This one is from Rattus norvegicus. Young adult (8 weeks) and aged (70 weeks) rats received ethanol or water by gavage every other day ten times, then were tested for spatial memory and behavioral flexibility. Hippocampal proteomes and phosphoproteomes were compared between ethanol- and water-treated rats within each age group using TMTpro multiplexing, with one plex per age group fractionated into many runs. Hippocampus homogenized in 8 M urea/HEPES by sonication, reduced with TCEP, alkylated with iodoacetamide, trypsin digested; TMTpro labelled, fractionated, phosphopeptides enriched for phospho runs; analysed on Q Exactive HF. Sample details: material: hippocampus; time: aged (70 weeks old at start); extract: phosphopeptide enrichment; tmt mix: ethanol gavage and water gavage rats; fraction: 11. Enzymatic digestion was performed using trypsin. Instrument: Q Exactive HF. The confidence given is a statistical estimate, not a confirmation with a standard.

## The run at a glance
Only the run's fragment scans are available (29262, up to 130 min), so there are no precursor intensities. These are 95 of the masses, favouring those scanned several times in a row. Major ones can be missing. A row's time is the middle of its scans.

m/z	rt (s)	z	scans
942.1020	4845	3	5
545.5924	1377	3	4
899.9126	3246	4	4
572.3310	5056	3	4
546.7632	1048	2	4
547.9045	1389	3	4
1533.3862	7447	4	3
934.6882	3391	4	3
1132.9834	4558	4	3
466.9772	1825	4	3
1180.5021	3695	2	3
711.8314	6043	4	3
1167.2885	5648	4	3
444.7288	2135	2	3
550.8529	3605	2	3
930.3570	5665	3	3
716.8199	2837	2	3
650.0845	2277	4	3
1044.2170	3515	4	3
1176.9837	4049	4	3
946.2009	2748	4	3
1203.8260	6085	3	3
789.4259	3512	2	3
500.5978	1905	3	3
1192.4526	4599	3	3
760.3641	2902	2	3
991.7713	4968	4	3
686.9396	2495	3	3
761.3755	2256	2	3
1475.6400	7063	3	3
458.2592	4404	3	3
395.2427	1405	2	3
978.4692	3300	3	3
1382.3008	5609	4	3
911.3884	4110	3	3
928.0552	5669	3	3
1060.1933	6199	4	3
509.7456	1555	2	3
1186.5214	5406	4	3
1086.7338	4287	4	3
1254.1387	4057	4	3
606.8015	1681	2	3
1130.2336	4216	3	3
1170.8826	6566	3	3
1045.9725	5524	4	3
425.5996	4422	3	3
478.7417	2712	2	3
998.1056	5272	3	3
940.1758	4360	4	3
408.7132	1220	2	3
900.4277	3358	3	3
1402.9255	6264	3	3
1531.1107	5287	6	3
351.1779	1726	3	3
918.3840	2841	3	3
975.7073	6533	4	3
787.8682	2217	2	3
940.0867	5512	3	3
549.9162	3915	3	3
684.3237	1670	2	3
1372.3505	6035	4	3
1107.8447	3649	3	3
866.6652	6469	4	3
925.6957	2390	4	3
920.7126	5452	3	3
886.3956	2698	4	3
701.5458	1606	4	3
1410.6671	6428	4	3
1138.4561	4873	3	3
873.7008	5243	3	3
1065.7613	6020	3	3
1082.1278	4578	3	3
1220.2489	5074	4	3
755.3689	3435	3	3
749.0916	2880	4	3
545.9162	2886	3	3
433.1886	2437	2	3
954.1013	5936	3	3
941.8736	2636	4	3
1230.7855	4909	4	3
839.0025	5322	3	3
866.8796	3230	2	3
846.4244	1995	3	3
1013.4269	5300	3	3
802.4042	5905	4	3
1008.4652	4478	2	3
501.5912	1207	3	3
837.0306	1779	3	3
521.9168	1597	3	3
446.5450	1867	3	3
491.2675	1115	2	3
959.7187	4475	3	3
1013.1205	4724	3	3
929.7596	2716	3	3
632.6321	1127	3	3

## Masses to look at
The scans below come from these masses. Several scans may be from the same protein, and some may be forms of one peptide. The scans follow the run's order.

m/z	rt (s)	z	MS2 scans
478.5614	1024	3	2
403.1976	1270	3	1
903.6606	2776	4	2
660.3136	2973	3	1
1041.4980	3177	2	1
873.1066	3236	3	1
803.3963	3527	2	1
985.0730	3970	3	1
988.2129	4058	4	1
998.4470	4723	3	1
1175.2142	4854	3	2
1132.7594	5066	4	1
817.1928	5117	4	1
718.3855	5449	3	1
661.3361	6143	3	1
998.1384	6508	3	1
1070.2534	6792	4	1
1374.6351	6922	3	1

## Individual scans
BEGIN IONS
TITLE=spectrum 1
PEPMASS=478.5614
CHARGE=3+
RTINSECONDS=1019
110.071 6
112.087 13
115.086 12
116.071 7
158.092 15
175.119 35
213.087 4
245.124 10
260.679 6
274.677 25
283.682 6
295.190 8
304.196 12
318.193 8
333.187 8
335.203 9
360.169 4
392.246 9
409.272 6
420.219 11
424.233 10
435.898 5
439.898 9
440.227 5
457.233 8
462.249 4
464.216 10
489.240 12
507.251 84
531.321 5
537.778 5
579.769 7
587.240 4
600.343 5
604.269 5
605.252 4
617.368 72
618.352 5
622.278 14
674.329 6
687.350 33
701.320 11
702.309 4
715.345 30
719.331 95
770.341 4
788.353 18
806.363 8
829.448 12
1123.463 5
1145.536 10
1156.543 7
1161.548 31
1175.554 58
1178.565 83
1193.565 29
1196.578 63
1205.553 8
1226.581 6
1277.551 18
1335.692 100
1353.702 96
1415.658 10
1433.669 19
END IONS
Best candidate: (+304.21)-SRS(+79.97)PDSSASR
Est. probability: 0.99
Protein: Apoptotic chromatin condensation inducer in the nucleus (Acin1, E9PST5)
Fragment annotation: {"112.087": "immonium R-17", "158.092": "y1-17", "175.119": "y1", "213.087": "internal PD", "245.124": "y2-17", "274.677": "b2^2", "333.187": "y3", "360.169": "y7^2", "392.246": "b1", "420.219": "y4", "464.216": "b5^2", "489.240": "y5-18", "507.251": "y5", "531.321": "b2-17", "537.778": "b8-98^2", "604.269": "y6-18", "605.252": "y6-17", "617.368": "b3-98", "622.278": "y6", "687.350": "a3", "701.320": "y7-18", "702.309": "y7-17", "715.345": "b3", "719.331": "y7", "788.353": "y8-98", "829.448": "b5-98", "1433.669": "precursor"}

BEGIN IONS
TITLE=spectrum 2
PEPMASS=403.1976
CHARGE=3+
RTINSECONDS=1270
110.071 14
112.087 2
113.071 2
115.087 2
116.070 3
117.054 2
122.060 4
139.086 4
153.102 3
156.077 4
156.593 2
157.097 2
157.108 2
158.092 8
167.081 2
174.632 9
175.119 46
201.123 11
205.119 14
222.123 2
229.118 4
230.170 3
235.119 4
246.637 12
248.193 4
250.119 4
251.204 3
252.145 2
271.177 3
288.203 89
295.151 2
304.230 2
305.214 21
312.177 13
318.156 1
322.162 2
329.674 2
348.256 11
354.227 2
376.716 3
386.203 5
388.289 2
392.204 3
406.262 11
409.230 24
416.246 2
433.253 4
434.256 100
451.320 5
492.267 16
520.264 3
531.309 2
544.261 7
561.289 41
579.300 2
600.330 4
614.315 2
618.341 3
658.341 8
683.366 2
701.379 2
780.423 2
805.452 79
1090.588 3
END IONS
Best candidate: (+304.21)-EPST(+79.97)PHR
Est. probability: 0.99
Protein: Citron rho-interacting kinase (Cit, E9PSL7)
Fragment annotation: {"110.071": "immonium H", "112.087": "immonium R-17", "156.593": "y2^2", "157.108": "y1-18", "158.092": "y1-17", "175.119": "y1", "205.119": "y3^2", "235.119": "internal PH", "246.637": "y4-98^2", "295.151": "y2-17", "305.214": "tag ion", "312.177": "y2", "392.204": "y3-17", "406.262": "a1", "409.230": "y3", "434.256": "b1", "492.267": "y4-98", "531.309": "b2", "579.300": "y5-98", "600.330": "b3-18", "618.341": "b3", "701.379": "b4-98"}

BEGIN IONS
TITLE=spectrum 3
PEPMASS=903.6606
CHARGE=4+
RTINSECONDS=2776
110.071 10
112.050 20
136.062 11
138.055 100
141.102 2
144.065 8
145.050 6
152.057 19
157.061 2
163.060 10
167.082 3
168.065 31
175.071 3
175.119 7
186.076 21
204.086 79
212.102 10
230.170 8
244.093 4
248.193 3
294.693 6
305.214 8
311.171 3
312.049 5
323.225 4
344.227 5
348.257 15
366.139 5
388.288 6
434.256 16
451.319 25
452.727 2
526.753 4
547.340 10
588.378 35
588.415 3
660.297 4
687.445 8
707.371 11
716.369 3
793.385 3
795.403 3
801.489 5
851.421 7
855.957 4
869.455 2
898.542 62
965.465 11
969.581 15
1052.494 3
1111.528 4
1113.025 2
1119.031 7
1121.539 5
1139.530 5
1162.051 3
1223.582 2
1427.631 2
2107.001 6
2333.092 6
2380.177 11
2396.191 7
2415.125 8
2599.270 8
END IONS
Best candidate: no reliable match

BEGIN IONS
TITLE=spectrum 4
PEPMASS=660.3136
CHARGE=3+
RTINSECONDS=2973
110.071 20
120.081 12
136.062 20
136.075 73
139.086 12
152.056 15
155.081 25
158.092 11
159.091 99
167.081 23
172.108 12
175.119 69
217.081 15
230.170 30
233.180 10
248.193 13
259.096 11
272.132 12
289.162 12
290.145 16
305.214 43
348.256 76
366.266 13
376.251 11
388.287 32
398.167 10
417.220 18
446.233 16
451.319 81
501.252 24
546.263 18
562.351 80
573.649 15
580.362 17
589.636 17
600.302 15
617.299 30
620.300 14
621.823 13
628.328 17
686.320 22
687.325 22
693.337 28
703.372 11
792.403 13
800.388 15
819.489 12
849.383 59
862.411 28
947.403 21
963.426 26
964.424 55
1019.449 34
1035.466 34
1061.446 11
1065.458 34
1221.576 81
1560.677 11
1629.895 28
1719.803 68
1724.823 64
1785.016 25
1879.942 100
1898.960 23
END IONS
Best candidate: none found

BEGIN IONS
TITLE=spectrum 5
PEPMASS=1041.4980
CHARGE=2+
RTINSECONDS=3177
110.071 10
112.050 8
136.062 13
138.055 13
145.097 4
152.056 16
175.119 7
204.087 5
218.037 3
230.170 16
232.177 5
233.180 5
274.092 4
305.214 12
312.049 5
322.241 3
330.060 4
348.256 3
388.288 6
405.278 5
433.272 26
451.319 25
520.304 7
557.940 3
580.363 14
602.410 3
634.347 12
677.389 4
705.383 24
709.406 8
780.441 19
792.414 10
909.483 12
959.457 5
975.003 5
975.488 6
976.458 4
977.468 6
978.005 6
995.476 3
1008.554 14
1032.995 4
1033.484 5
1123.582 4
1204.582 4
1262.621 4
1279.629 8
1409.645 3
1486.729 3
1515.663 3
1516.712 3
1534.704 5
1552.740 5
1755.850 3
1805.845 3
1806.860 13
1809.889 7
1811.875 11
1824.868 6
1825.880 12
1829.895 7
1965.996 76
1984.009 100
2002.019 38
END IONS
Best candidate: (+304.21)-QSNASS(+79.97)DVEAEEK(+304.21)
Est. probability: 0.98
Protein: PC4 and SFRS1-interacting protein (Psip1, Q812D1)
Fragment annotation: {"305.214": "tag ion", "405.278": "a1", "433.272": "b1", "451.319": "y1", "520.304": "b2", "580.363": "y2", "634.347": "b3", "677.389": "a4", "705.383": "b4", "709.406": "y3", "780.441": "y4", "792.414": "b5", "909.483": "y5", "976.458": "b7-98", "1008.554": "y6", "1123.582": "y7", "1204.582": "b9-98", "1279.629": "y9-98"}

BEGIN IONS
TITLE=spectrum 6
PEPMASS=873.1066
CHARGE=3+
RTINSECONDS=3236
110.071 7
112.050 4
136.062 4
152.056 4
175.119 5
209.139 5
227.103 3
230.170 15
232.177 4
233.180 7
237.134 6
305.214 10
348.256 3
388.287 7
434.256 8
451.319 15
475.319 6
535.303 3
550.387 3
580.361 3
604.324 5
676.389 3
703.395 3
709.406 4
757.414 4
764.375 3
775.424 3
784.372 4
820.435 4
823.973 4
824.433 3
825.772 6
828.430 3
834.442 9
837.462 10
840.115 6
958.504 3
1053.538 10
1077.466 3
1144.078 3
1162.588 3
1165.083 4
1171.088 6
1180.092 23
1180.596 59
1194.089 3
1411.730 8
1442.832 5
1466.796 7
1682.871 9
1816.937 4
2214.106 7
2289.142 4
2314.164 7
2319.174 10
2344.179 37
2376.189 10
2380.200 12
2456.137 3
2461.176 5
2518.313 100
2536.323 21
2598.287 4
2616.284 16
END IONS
Best candidate: (+304.21)-ETS(+79.97)VSK(+304.21)EDTDQEEK(+304.21)
Est. probability: 0.95
Protein: PC4 and SFRS1-interacting protein (Psip1, Q812D1)
Fragment annotation: {"305.214": "tag ion", "434.256": "b1", "451.319": "y1", "535.303": "b2", "580.361": "y2", "604.324": "b3-98", "676.389": "b7-98^2", "703.395": "b4-98", "709.406": "y3", "820.435": "y4-17", "837.462": "y4", "958.504": "y11^2", "1053.538": "y6", "1466.796": "b8-98", "1682.871": "b10-98", "1816.937": "y10"}

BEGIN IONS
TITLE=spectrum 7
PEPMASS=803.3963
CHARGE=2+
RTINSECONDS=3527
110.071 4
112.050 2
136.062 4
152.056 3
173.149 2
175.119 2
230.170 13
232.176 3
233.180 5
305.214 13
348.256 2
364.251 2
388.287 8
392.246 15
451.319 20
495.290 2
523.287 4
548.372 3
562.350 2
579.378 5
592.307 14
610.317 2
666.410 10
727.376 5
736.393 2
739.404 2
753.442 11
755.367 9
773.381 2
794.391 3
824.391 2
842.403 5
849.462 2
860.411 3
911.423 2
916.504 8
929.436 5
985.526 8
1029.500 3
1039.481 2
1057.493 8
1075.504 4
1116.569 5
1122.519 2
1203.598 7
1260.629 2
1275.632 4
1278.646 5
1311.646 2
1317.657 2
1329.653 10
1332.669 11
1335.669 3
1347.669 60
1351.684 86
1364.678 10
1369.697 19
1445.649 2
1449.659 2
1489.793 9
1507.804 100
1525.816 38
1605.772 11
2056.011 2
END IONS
Best candidate: (+304.21)-SMS(+79.97)YSSQK(+304.21)
Est. probability: 0.95
Protein: Palmitoyltransferase ZDHHC5 (Zdhhc5, Q2THW7)
Fragment annotation: {"305.214": "tag ion", "364.251": "a1", "392.246": "b1", "451.319": "y1", "495.290": "a2", "523.287": "b2", "562.350": "y2-17", "579.378": "y2", "592.307": "b3-98", "666.410": "y3", "753.442": "y4", "755.367": "b4-98", "794.391": "precursor-18^2", "842.403": "b5-98", "916.504": "y5", "929.436": "b6-98", "985.526": "y6-98", "1057.493": "b7-98", "1116.569": "y7-98", "1605.772": "precursor"}

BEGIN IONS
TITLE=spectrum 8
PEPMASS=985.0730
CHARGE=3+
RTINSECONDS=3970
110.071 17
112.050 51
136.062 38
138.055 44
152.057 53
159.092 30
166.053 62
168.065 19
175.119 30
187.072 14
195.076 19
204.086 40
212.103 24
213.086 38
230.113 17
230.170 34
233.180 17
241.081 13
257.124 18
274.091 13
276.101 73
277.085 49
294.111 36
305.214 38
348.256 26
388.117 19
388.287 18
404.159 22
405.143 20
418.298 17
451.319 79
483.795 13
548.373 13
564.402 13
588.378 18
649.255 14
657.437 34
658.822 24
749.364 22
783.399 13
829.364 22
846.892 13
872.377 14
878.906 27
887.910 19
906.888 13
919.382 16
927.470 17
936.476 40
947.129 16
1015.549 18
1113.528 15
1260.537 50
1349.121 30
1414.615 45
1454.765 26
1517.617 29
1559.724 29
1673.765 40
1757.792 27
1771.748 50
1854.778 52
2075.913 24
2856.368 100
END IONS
Best candidate: (+304.21)-LRT(+79.97)QDDGEDENNTWNGNSTQQM(+15.99)
Est. probability: 0.90
Protein: UBX domain-containing protein 4 (Ubxn4, Q5HZY0)
Fragment annotation: {"159.092": "immonium W", "166.053": "y1", "230.113": "y2-64", "276.101": "y2-18", "277.085": "y2-17", "294.111": "y2", "305.214": "tag ion", "404.159": "y3-18", "405.143": "y3-17", "418.298": "b1", "657.437": "b3-98", "658.822": "b9-98^2", "829.364": "b11^2", "887.910": "b13-98^2", "1015.549": "b6-98", "1113.528": "b6", "1414.615": "b9", "1559.724": "b11-98", "1673.765": "b12-98", "1771.748": "b12", "1854.778": "b13-18"}

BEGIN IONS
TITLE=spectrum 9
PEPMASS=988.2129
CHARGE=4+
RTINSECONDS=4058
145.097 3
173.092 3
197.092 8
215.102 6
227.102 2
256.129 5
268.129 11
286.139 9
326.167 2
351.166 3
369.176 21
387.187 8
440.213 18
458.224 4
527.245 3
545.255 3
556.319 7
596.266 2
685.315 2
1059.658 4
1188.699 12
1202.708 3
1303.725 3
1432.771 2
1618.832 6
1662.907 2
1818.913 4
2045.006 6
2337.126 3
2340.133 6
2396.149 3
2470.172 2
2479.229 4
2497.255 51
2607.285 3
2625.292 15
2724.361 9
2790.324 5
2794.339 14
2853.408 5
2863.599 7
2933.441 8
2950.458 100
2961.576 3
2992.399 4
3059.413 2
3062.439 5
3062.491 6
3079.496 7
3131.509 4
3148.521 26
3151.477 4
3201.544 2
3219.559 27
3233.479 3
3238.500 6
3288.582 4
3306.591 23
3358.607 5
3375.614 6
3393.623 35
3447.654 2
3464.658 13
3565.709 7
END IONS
Best candidate: (+42.01)-ATATASSAS(+79.97)EPEVEPQARPEAEGEEDEAK(+304.21)PAGVGR
Est. probability: 0.50
Runners-up: (+42.01)-ATATASS(+79.97)ASEPEVEPQARPEAEGEEDEAK(+304.21)PAGVGR (0.35)
Too few site-determining ions to place the modification firmly.
Protein: Spliceosome associated factor 3, U4/U6 recycling protein (Sart3, D3ZAS8)
Fragment annotation, taking the likeliest candidate: {"145.097": "internal TA-28", "173.092": "internal TA", "197.092": "b2-18", "215.102": "b2", "227.102": "internal EP", "268.129": "b3-18", "286.139": "b3", "326.167": "internal PEV", "369.176": "b4-18", "387.187": "b4", "440.213": "b5-18", "458.224": "b5", "527.245": "b6-18", "545.255": "b6", "556.319": "y6", "685.315": "b8-18", "1059.658": "y8", "1188.699": "y9", "1303.725": "y10", "1432.771": "y11", "1618.832": "y13", "1818.913": "y15", "2045.006": "y17", "2479.229": "y21-18", "2497.255": "y21", "2933.441": "y25-18", "3062.491": "y26-18"}

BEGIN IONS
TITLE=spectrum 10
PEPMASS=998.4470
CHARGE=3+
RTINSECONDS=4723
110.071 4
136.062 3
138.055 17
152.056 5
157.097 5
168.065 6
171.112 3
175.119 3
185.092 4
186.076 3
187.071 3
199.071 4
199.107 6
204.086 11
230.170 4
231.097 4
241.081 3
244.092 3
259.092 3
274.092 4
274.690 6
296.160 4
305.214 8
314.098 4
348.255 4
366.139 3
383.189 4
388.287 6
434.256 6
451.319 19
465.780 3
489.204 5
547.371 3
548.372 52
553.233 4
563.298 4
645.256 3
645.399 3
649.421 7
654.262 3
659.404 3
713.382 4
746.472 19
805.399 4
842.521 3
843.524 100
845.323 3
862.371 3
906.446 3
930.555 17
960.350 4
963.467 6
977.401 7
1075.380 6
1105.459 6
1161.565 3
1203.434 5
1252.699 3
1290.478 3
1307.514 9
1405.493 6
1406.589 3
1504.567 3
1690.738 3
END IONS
Best candidate: (+304.21)-EES(+79.97)DDDQSDVDDTEVSPPTPK(+304.21)
Est. probability: 0.99
Protein: Ras-specific guanine nucleotide-releasing factor 1 (Rasgrf1, P28818)
Fragment annotation: {"157.097": "internal SP-28", "171.112": "internal PT-28", "185.092": "internal SP", "199.107": "internal PT", "231.097": "internal TE", "244.092": "internal DQ", "274.690": "y2^2", "296.160": "internal PPT", "305.214": "tag ion", "383.189": "internal SPPT", "434.256": "b1", "451.319": "y1", "465.780": "y6^2", "548.372": "y2", "563.298": "b2", "649.421": "y3", "746.472": "y4", "843.524": "y5", "845.323": "b4", "862.371": "b5-98", "930.555": "y6", "960.350": "b5", "977.401": "b6-98", "1075.380": "b6", "1105.459": "b7-98", "1203.434": "b7", "1290.478": "b8", "1307.514": "b9-98", "1405.493": "b9", "1406.589": "b10-98", "1504.567": "b10"}

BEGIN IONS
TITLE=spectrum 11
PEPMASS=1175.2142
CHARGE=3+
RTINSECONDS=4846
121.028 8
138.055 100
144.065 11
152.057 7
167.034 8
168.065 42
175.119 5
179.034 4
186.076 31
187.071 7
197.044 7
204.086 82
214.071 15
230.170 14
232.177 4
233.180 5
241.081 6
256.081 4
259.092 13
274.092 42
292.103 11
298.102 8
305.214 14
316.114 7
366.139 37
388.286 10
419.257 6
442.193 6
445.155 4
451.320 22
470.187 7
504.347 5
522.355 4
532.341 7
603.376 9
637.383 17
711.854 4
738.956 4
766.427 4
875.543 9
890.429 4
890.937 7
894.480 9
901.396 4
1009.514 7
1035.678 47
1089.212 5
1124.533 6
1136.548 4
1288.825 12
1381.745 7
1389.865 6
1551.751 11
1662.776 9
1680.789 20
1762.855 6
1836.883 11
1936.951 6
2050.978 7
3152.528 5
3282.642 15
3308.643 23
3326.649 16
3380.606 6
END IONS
Best candidate: (+304.21)-NLAK(+304.21)PGVTSTS(+79.97)DS(+79.97)EEDDDQEGEK(+304.21)
Est. probability: 0.45
Runners-up: (+304.21)-NLAK(+304.21)PGVTST(+79.97)SDS(+79.97)EEDDDQEGEK(+304.21) (0.20); (+304.21)-NLAK(+304.21)PGVTST(+79.97)S(+79.97)DSEEDDDQEGEK(+304.21) (0.20); (+304.21)-NLAK(+304.21)PGVTS(+79.97)TSDS(+79.97)EEDDDQEGEK(+304.21) (0.05)
Too few site-determining ions to place the modification firmly.
Protein: PC4 and SFRS1-interacting protein (Psip1, Q812D1)
Fragment annotation, taking the likeliest candidate: {"305.214": "tag ion", "419.257": "b1", "451.320": "y1", "504.347": "a2", "532.341": "b2", "603.376": "b3", "637.383": "y3", "738.956": "b9^2", "766.427": "y4", "894.480": "y5", "1009.514": "y6", "1035.678": "b4", "1124.533": "y7", "1288.825": "b7", "1389.865": "b8"}

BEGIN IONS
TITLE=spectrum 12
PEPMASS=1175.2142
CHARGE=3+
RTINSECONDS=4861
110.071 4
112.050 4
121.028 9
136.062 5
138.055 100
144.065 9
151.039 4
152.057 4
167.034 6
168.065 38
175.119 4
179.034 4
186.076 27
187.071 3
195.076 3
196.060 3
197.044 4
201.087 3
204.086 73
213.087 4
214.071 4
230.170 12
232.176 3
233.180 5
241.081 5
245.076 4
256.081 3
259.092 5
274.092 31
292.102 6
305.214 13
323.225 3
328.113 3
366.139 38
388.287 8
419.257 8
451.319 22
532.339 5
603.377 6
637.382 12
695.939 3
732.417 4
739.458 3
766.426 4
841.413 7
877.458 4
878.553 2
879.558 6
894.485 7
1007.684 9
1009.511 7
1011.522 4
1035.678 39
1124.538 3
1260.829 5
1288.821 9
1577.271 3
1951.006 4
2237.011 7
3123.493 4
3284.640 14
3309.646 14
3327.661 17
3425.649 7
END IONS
Best candidate: (+304.21)-NLAK(+304.21)PGVTS(+79.97)TSDS(+79.97)EEDDDQEGEK(+304.21)
Est. probability: 0.20
Runners-up: (+304.21)-NLAK(+304.21)PGVTS(+79.97)TS(+79.97)DSEEDDDQEGEK(+304.21) (0.15); (+304.21)-NLAK(+304.21)PGVTSTS(+79.97)DS(+79.97)EEDDDQEGEK(+304.21) (0.15); (+304.21)-NLAK(+304.21)PGVT(+79.97)STS(+79.97)DSEEDDDQEGEK(+304.21) (0.10)
Too few site-determining ions to place the modification firmly.
Protein: PC4 and SFRS1-interacting protein (Psip1, Q812D1), if the peptide is right
Fragment annotation, taking the likeliest candidate: {"305.214": "tag ion", "419.257": "b1", "451.319": "y1", "532.339": "b2", "603.377": "b3", "637.382": "y3", "766.426": "y4", "877.458": "y5-17", "894.485": "y5", "1007.684": "a4", "1009.511": "y6", "1035.678": "b4", "1124.538": "y7", "1260.829": "a7", "1288.821": "b7"}

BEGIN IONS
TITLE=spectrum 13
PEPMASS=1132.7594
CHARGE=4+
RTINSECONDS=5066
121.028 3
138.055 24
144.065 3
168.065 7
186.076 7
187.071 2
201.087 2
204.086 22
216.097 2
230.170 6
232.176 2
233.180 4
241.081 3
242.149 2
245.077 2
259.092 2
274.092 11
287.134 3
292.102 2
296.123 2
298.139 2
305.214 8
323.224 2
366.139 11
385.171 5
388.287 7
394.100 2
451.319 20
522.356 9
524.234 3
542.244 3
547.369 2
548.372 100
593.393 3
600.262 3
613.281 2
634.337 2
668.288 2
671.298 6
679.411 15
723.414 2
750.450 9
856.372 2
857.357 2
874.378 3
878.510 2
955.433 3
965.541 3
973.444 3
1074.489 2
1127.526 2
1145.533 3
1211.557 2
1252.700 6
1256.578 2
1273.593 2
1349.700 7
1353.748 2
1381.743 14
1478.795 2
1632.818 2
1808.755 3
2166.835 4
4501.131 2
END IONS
Best candidate: not identified

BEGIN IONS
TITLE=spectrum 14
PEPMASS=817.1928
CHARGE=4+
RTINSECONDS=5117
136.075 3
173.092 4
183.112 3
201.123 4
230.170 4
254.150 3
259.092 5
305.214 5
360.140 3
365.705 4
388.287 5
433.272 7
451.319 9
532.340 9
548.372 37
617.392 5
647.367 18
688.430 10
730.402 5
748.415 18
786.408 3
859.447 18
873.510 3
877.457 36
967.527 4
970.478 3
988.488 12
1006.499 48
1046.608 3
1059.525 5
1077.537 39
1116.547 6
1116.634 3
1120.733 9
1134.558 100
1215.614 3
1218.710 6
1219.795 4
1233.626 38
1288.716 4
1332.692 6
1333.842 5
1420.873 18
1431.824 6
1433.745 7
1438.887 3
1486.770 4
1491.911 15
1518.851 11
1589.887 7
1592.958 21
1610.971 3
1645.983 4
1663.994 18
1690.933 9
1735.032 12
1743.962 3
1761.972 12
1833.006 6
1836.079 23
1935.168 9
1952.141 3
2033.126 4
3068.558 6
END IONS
Best candidate: (+304.21)-QVDTEEAGVVTAATASNVK(+304.21)AS(+79.97)PK(+304.21)
Est. probability: 0.99
Protein: PC4 and SFRS1-interacting protein (Psip1, Q812D1)
Fragment annotation: {"173.092": "internal TA", "183.112": "internal VT-18", "201.123": "internal VT", "259.092": "internal EE", "305.214": "tag ion", "360.140": "internal TEE", "433.272": "b1", "451.319": "y1", "532.340": "b2", "548.372": "y2", "617.392": "y3-98", "647.367": "b3", "688.430": "y4-98", "748.415": "b4", "786.408": "y4", "859.447": "b5-18", "877.457": "b5", "967.527": "y13^2", "988.488": "b6-18", "1006.499": "b6", "1059.525": "b7-18", "1077.537": "b7", "1116.547": "b8-18", "1120.733": "y5-98", "1134.558": "b8", "1215.614": "b9-18", "1218.710": "y5", "1219.795": "y6-98", "1233.626": "b9", "1332.692": "b10", "1333.842": "y7-98", "1420.873": "y8-98", "1431.824": "y7", "1433.745": "b11", "1486.770": "b12-18", "1491.911": "y9-98", "1518.851": "y8", "1589.887": "y9", "1592.958": "y10-98", "1663.994": "y11-98", "1690.933": "y10", "1735.032": "y12-98", "1743.962": "y11-18", "1761.972": "y11", "1833.006": "y12", "1836.079": "y13-98", "2033.126": "y14"}

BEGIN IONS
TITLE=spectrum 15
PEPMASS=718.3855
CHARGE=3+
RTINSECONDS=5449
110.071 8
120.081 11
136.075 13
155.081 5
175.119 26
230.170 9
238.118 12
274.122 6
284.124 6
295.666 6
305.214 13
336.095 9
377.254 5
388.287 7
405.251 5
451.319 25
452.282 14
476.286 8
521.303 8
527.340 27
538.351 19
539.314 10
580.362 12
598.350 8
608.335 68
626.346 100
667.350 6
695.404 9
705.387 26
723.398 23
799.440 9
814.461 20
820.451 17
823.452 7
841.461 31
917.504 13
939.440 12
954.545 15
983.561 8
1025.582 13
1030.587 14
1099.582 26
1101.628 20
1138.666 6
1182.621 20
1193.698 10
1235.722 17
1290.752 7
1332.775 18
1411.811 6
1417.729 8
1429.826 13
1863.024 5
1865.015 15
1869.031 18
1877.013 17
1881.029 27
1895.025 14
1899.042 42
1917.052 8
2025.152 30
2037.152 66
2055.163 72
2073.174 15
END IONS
Best candidate: (+304.21)-FSSPPPLAIGTSS(+79.97)PVRR
Est. probability: 0.80
Runners-up: (+304.21)-FSSPPPLAIGTS(+79.97)SPVRR (0.15)
Too few site-determining ions to place the modification firmly.
Protein: Ras-specific guanine nucleotide-releasing factor 1 (Rasgrf1, P28818)
Fragment annotation, taking the likeliest candidate: {"120.081": "immonium F", "175.119": "y1", "305.214": "tag ion", "405.251": "internal PPPL", "452.282": "b1", "476.286": "internal PPPLA", "521.303": "b2-18", "527.340": "y4", "539.314": "b2", "598.350": "a3", "608.335": "b3-18", "626.346": "b3", "667.350": "y12^2", "695.404": "a4", "705.387": "b4-18", "723.398": "b4", "820.451": "b5", "841.461": "y8-98", "917.504": "b6", "939.440": "y8", "954.545": "y9-98", "1025.582": "y10-98", "1030.587": "b7", "1101.628": "b8", "1138.666": "y11-98", "1235.722": "y12-98", "1332.775": "y13-98", "1429.826": "y14-98"}

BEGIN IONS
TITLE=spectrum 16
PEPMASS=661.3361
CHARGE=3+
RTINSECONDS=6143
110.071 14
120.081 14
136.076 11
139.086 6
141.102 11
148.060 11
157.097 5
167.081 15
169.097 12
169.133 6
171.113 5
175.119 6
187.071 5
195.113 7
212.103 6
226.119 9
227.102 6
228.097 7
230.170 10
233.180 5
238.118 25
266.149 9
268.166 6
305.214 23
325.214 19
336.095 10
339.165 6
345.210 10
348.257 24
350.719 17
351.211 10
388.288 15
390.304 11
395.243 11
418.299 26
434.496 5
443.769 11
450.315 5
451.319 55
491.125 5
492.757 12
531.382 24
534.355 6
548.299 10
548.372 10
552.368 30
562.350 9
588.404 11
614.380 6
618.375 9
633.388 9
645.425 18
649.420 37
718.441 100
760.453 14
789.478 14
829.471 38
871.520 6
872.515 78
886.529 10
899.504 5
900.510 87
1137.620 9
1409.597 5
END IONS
Best candidate: (+304.21)-LLGGDS(+79.97)APAS(+79.97)PTK(+304.21)
Est. probability: 0.99
Protein: Transmembrane protein 176B (Tmem176b, Q925D4)
Fragment annotation: {"141.102": "internal AP-28", "169.097": "internal AP", "171.113": "internal LG", "305.214": "tag ion", "325.214": "y3^2", "336.095": "internal S(+79.97)AP", "390.304": "a1", "395.243": "y5-98^2", "418.299": "b1", "443.769": "y6-98^2", "451.319": "y1", "492.757": "y6^2", "531.382": "b2", "534.355": "y2-18", "552.368": "y2", "588.404": "b3", "645.425": "b4", "649.420": "y3", "718.441": "y4-98", "760.453": "b5", "789.478": "y5-98", "829.471": "b6-98", "886.529": "y6-98", "900.510": "b7-98"}

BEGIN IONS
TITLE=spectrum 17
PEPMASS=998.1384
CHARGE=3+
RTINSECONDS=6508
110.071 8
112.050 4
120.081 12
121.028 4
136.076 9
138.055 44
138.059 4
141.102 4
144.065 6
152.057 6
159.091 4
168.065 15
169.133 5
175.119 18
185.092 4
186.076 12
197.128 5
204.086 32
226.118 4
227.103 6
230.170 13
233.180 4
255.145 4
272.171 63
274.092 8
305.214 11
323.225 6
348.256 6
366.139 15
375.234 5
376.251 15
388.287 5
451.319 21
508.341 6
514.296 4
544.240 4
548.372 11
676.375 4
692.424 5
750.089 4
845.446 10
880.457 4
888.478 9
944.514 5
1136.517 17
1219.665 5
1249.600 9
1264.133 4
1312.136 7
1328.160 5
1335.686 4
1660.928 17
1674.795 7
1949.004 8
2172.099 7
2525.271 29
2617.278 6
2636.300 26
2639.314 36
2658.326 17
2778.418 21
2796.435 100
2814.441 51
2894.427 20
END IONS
Best candidate: (+304.21)-AWNTEDDLPVYLARPGS(+79.97)AAQT(+79.97)PR
Est. probability: 0.85
Protein: Dihydropyrimidinase-related protein 1 (Crmp1, A0A8I6A2Y7)
Fragment annotation: {"136.076": "immonium Y", "159.091": "immonium W", "175.119": "y1", "255.145": "y2-17", "272.171": "y2", "305.214": "tag ion", "348.256": "a1", "376.251": "b1", "676.375": "b3", "1136.517": "b7", "1249.600": "b8", "1312.136": "b21-98^2", "1949.004": "b14", "2172.099": "b17-98"}

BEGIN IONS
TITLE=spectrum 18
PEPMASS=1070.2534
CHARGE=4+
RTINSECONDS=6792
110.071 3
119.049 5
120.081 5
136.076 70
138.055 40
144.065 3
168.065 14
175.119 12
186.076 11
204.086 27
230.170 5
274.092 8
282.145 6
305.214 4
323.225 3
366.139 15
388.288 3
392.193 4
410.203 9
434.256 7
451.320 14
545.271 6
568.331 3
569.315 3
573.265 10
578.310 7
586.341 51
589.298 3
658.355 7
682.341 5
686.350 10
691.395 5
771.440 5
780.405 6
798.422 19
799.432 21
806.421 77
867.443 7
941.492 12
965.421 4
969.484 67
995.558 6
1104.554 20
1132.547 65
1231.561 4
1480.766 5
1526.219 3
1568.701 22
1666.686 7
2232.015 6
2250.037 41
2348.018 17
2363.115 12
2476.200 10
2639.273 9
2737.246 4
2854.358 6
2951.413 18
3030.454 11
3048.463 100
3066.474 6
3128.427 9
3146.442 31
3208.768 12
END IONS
Best candidate: (+304.21)-ESGLDYYPPSQYLLPVLEQDGAENSQDS(+79.97)PDGPTRR
Est. probability: 0.98
Protein: E3 ubiquitin-protein ligase LRSAM1 (Lrsam1, A0A8I6AEY5)
Fragment annotation: {"136.076": "immonium Y", "175.119": "y1", "282.145": "internal PPS", "305.214": "tag ion", "410.203": "internal PPSQ", "434.256": "b1", "568.331": "y5-18", "569.315": "y5-17", "573.265": "internal PPSQY", "578.310": "b3", "586.341": "y5", "589.298": "internal PSQYL", "682.341": "internal PVLEQD", "686.350": "internal PPSQYL", "691.395": "b4", "780.405": "y7-18", "798.422": "y7", "806.421": "b5", "867.443": "y8-98", "941.492": "a6", "965.421": "y8", "969.484": "b6", "1104.554": "a7", "1132.547": "b7", "1568.701": "y15-98", "1666.686": "y15", "2250.037": "y21-98", "2348.018": "y21", "2363.115": "y22-98", "2476.200": "y23-98", "2639.273": "y24-98", "2737.246": "y24", "2854.358": "y26-98", "2951.413": "y27-98", "3048.463": "y28-98", "3128.427": "y28-18", "3146.442": "y28"}

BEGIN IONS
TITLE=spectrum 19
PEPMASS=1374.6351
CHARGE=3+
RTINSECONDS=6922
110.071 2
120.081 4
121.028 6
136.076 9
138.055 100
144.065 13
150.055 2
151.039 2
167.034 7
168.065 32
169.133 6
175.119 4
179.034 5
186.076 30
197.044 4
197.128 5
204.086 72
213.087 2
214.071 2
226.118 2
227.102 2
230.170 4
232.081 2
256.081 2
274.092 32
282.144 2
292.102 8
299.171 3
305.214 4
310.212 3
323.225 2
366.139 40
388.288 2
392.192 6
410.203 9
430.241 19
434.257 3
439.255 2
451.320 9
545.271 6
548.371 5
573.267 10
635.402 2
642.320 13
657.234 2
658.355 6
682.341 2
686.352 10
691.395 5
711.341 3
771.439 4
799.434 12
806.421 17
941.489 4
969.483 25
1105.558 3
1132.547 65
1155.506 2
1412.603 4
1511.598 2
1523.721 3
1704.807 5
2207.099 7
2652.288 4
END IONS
Against scan 18, the neutral mass is about 156.10 Da lighter. Recurring here: scan 18's b1, b4, b5, b6, b7 and y1. Shifted by that mass: scan 18's y5 to 430.241 (y4 here), y7 to 642.320 (y6 here).
Best candidate: (+304.21)-ESGLDYYPPSQYLLPVLEQDGAENSQDS(+79.97)PDGPTR
Est. probability: 0.85
Protein: E3 ubiquitin-protein ligase LRSAM1 (Lrsam1, A0A8I6AEY5)
Fragment annotation: {"136.076": "immonium Y", "175.119": "y1", "282.144": "internal PPS", "305.214": "tag ion", "310.212": "internal LPV", "410.203": "internal PPSQ", "430.241": "y4", "434.257": "b1", "439.255": "internal PVLE", "545.271": "y5", "573.267": "internal PPSQY", "642.320": "y6", "682.341": "internal PVLEQD", "686.352": "internal PPSQYL", "691.395": "b4", "711.341": "y7-98", "806.421": "b5", "941.489": "a6", "969.483": "b6", "1132.547": "b7", "1155.506": "y11-98", "1412.603": "y14-98", "1523.721": "b11-18", "1704.807": "b12", "2652.288": "b21-17"}

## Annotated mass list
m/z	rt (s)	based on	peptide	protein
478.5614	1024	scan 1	(+304.21)-SRS(+79.97)PDSSASR	Acin1
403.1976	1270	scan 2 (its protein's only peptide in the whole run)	(+304.21)-EPST(+79.97)PHR	Cit (rests on one peptide)
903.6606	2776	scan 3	unknown	-
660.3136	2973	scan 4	unknown	-
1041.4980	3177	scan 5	(+304.21)-QSNASS(+79.97)DVEAEEK(+304.21)	Psip1
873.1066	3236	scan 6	(+304.21)-ETS(+79.97)VSK(+304.21)EDTDQEEK(+304.21)	Psip1
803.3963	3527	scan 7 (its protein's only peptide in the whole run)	(+304.21)-SMS(+79.97)YSSQK(+304.21)	Zdhhc5 (rests on one peptide)
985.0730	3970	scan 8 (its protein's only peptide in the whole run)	(+304.21)-LRT(+79.97)QDDGEDENNTWNGNSTQQM(+15.99)	Ubxn4 (rests on one peptide)
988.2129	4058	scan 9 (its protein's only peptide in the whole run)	(+42.01)-ATATASSAS(+79.97)EPEVEPQARPEAEGEEDEAK(+304.21)PAGVGR (site uncertain)	Sart3 (rests on one peptide)
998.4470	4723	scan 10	(+304.21)-EES(+79.97)DDDQSDVDDTEVSPPTPK(+304.21)	Rasgrf1
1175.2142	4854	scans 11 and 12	(+304.21)-NLAK(+304.21)PGVTSTS(+79.97)DS(+79.97)EEDDDQEGEK(+304.21) (site uncertain)	Psip1
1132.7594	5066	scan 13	unknown	-
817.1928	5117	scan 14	(+304.21)-QVDTEEAGVVTAATASNVK(+304.21)AS(+79.97)PK(+304.21)	Psip1
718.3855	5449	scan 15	(+304.21)-FSSPPPLAIGTSS(+79.97)PVRR (site uncertain)	Rasgrf1
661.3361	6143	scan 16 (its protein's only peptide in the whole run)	(+304.21)-LLGGDS(+79.97)APAS(+79.97)PTK(+304.21)	Tmem176b (rests on one peptide)
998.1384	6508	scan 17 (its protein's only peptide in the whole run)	(+304.21)-AWNTEDDLPVYLARPGS(+79.97)AAQT(+79.97)PR	Crmp1 (rests on one peptide)
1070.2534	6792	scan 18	(+304.21)-ESGLDYYPPSQYLLPVLEQDGAENSQDS(+79.97)PDGPTRR	Lrsam1
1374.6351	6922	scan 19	(+304.21)-ESGLDYYPPSQYLLPVLEQDGAENSQDS(+79.97)PDGPTR	Lrsam1

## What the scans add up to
- Scans 5, 6, 11 and 14: 4 peptides of PC4 and SFRS1-interacting protein (Psip1, Q812D1). These scans cover residues 101-127, 156-178 and 262-284 of its 528 residues. Scan 12 may belong here too.
- Scans 10 and 15: 2 peptides of Ras-specific guanine nucleotide-releasing factor 1 (Rasgrf1, P28818). These scans cover residues 719-735 and 817-837 of its 1244 residues.
- Scans 18 and 19: 2 peptides of E3 ubiquitin-protein ligase LRSAM1 (Lrsam1, A0A8I6AEY5). These scans cover residues 207-241 of its 727 residues.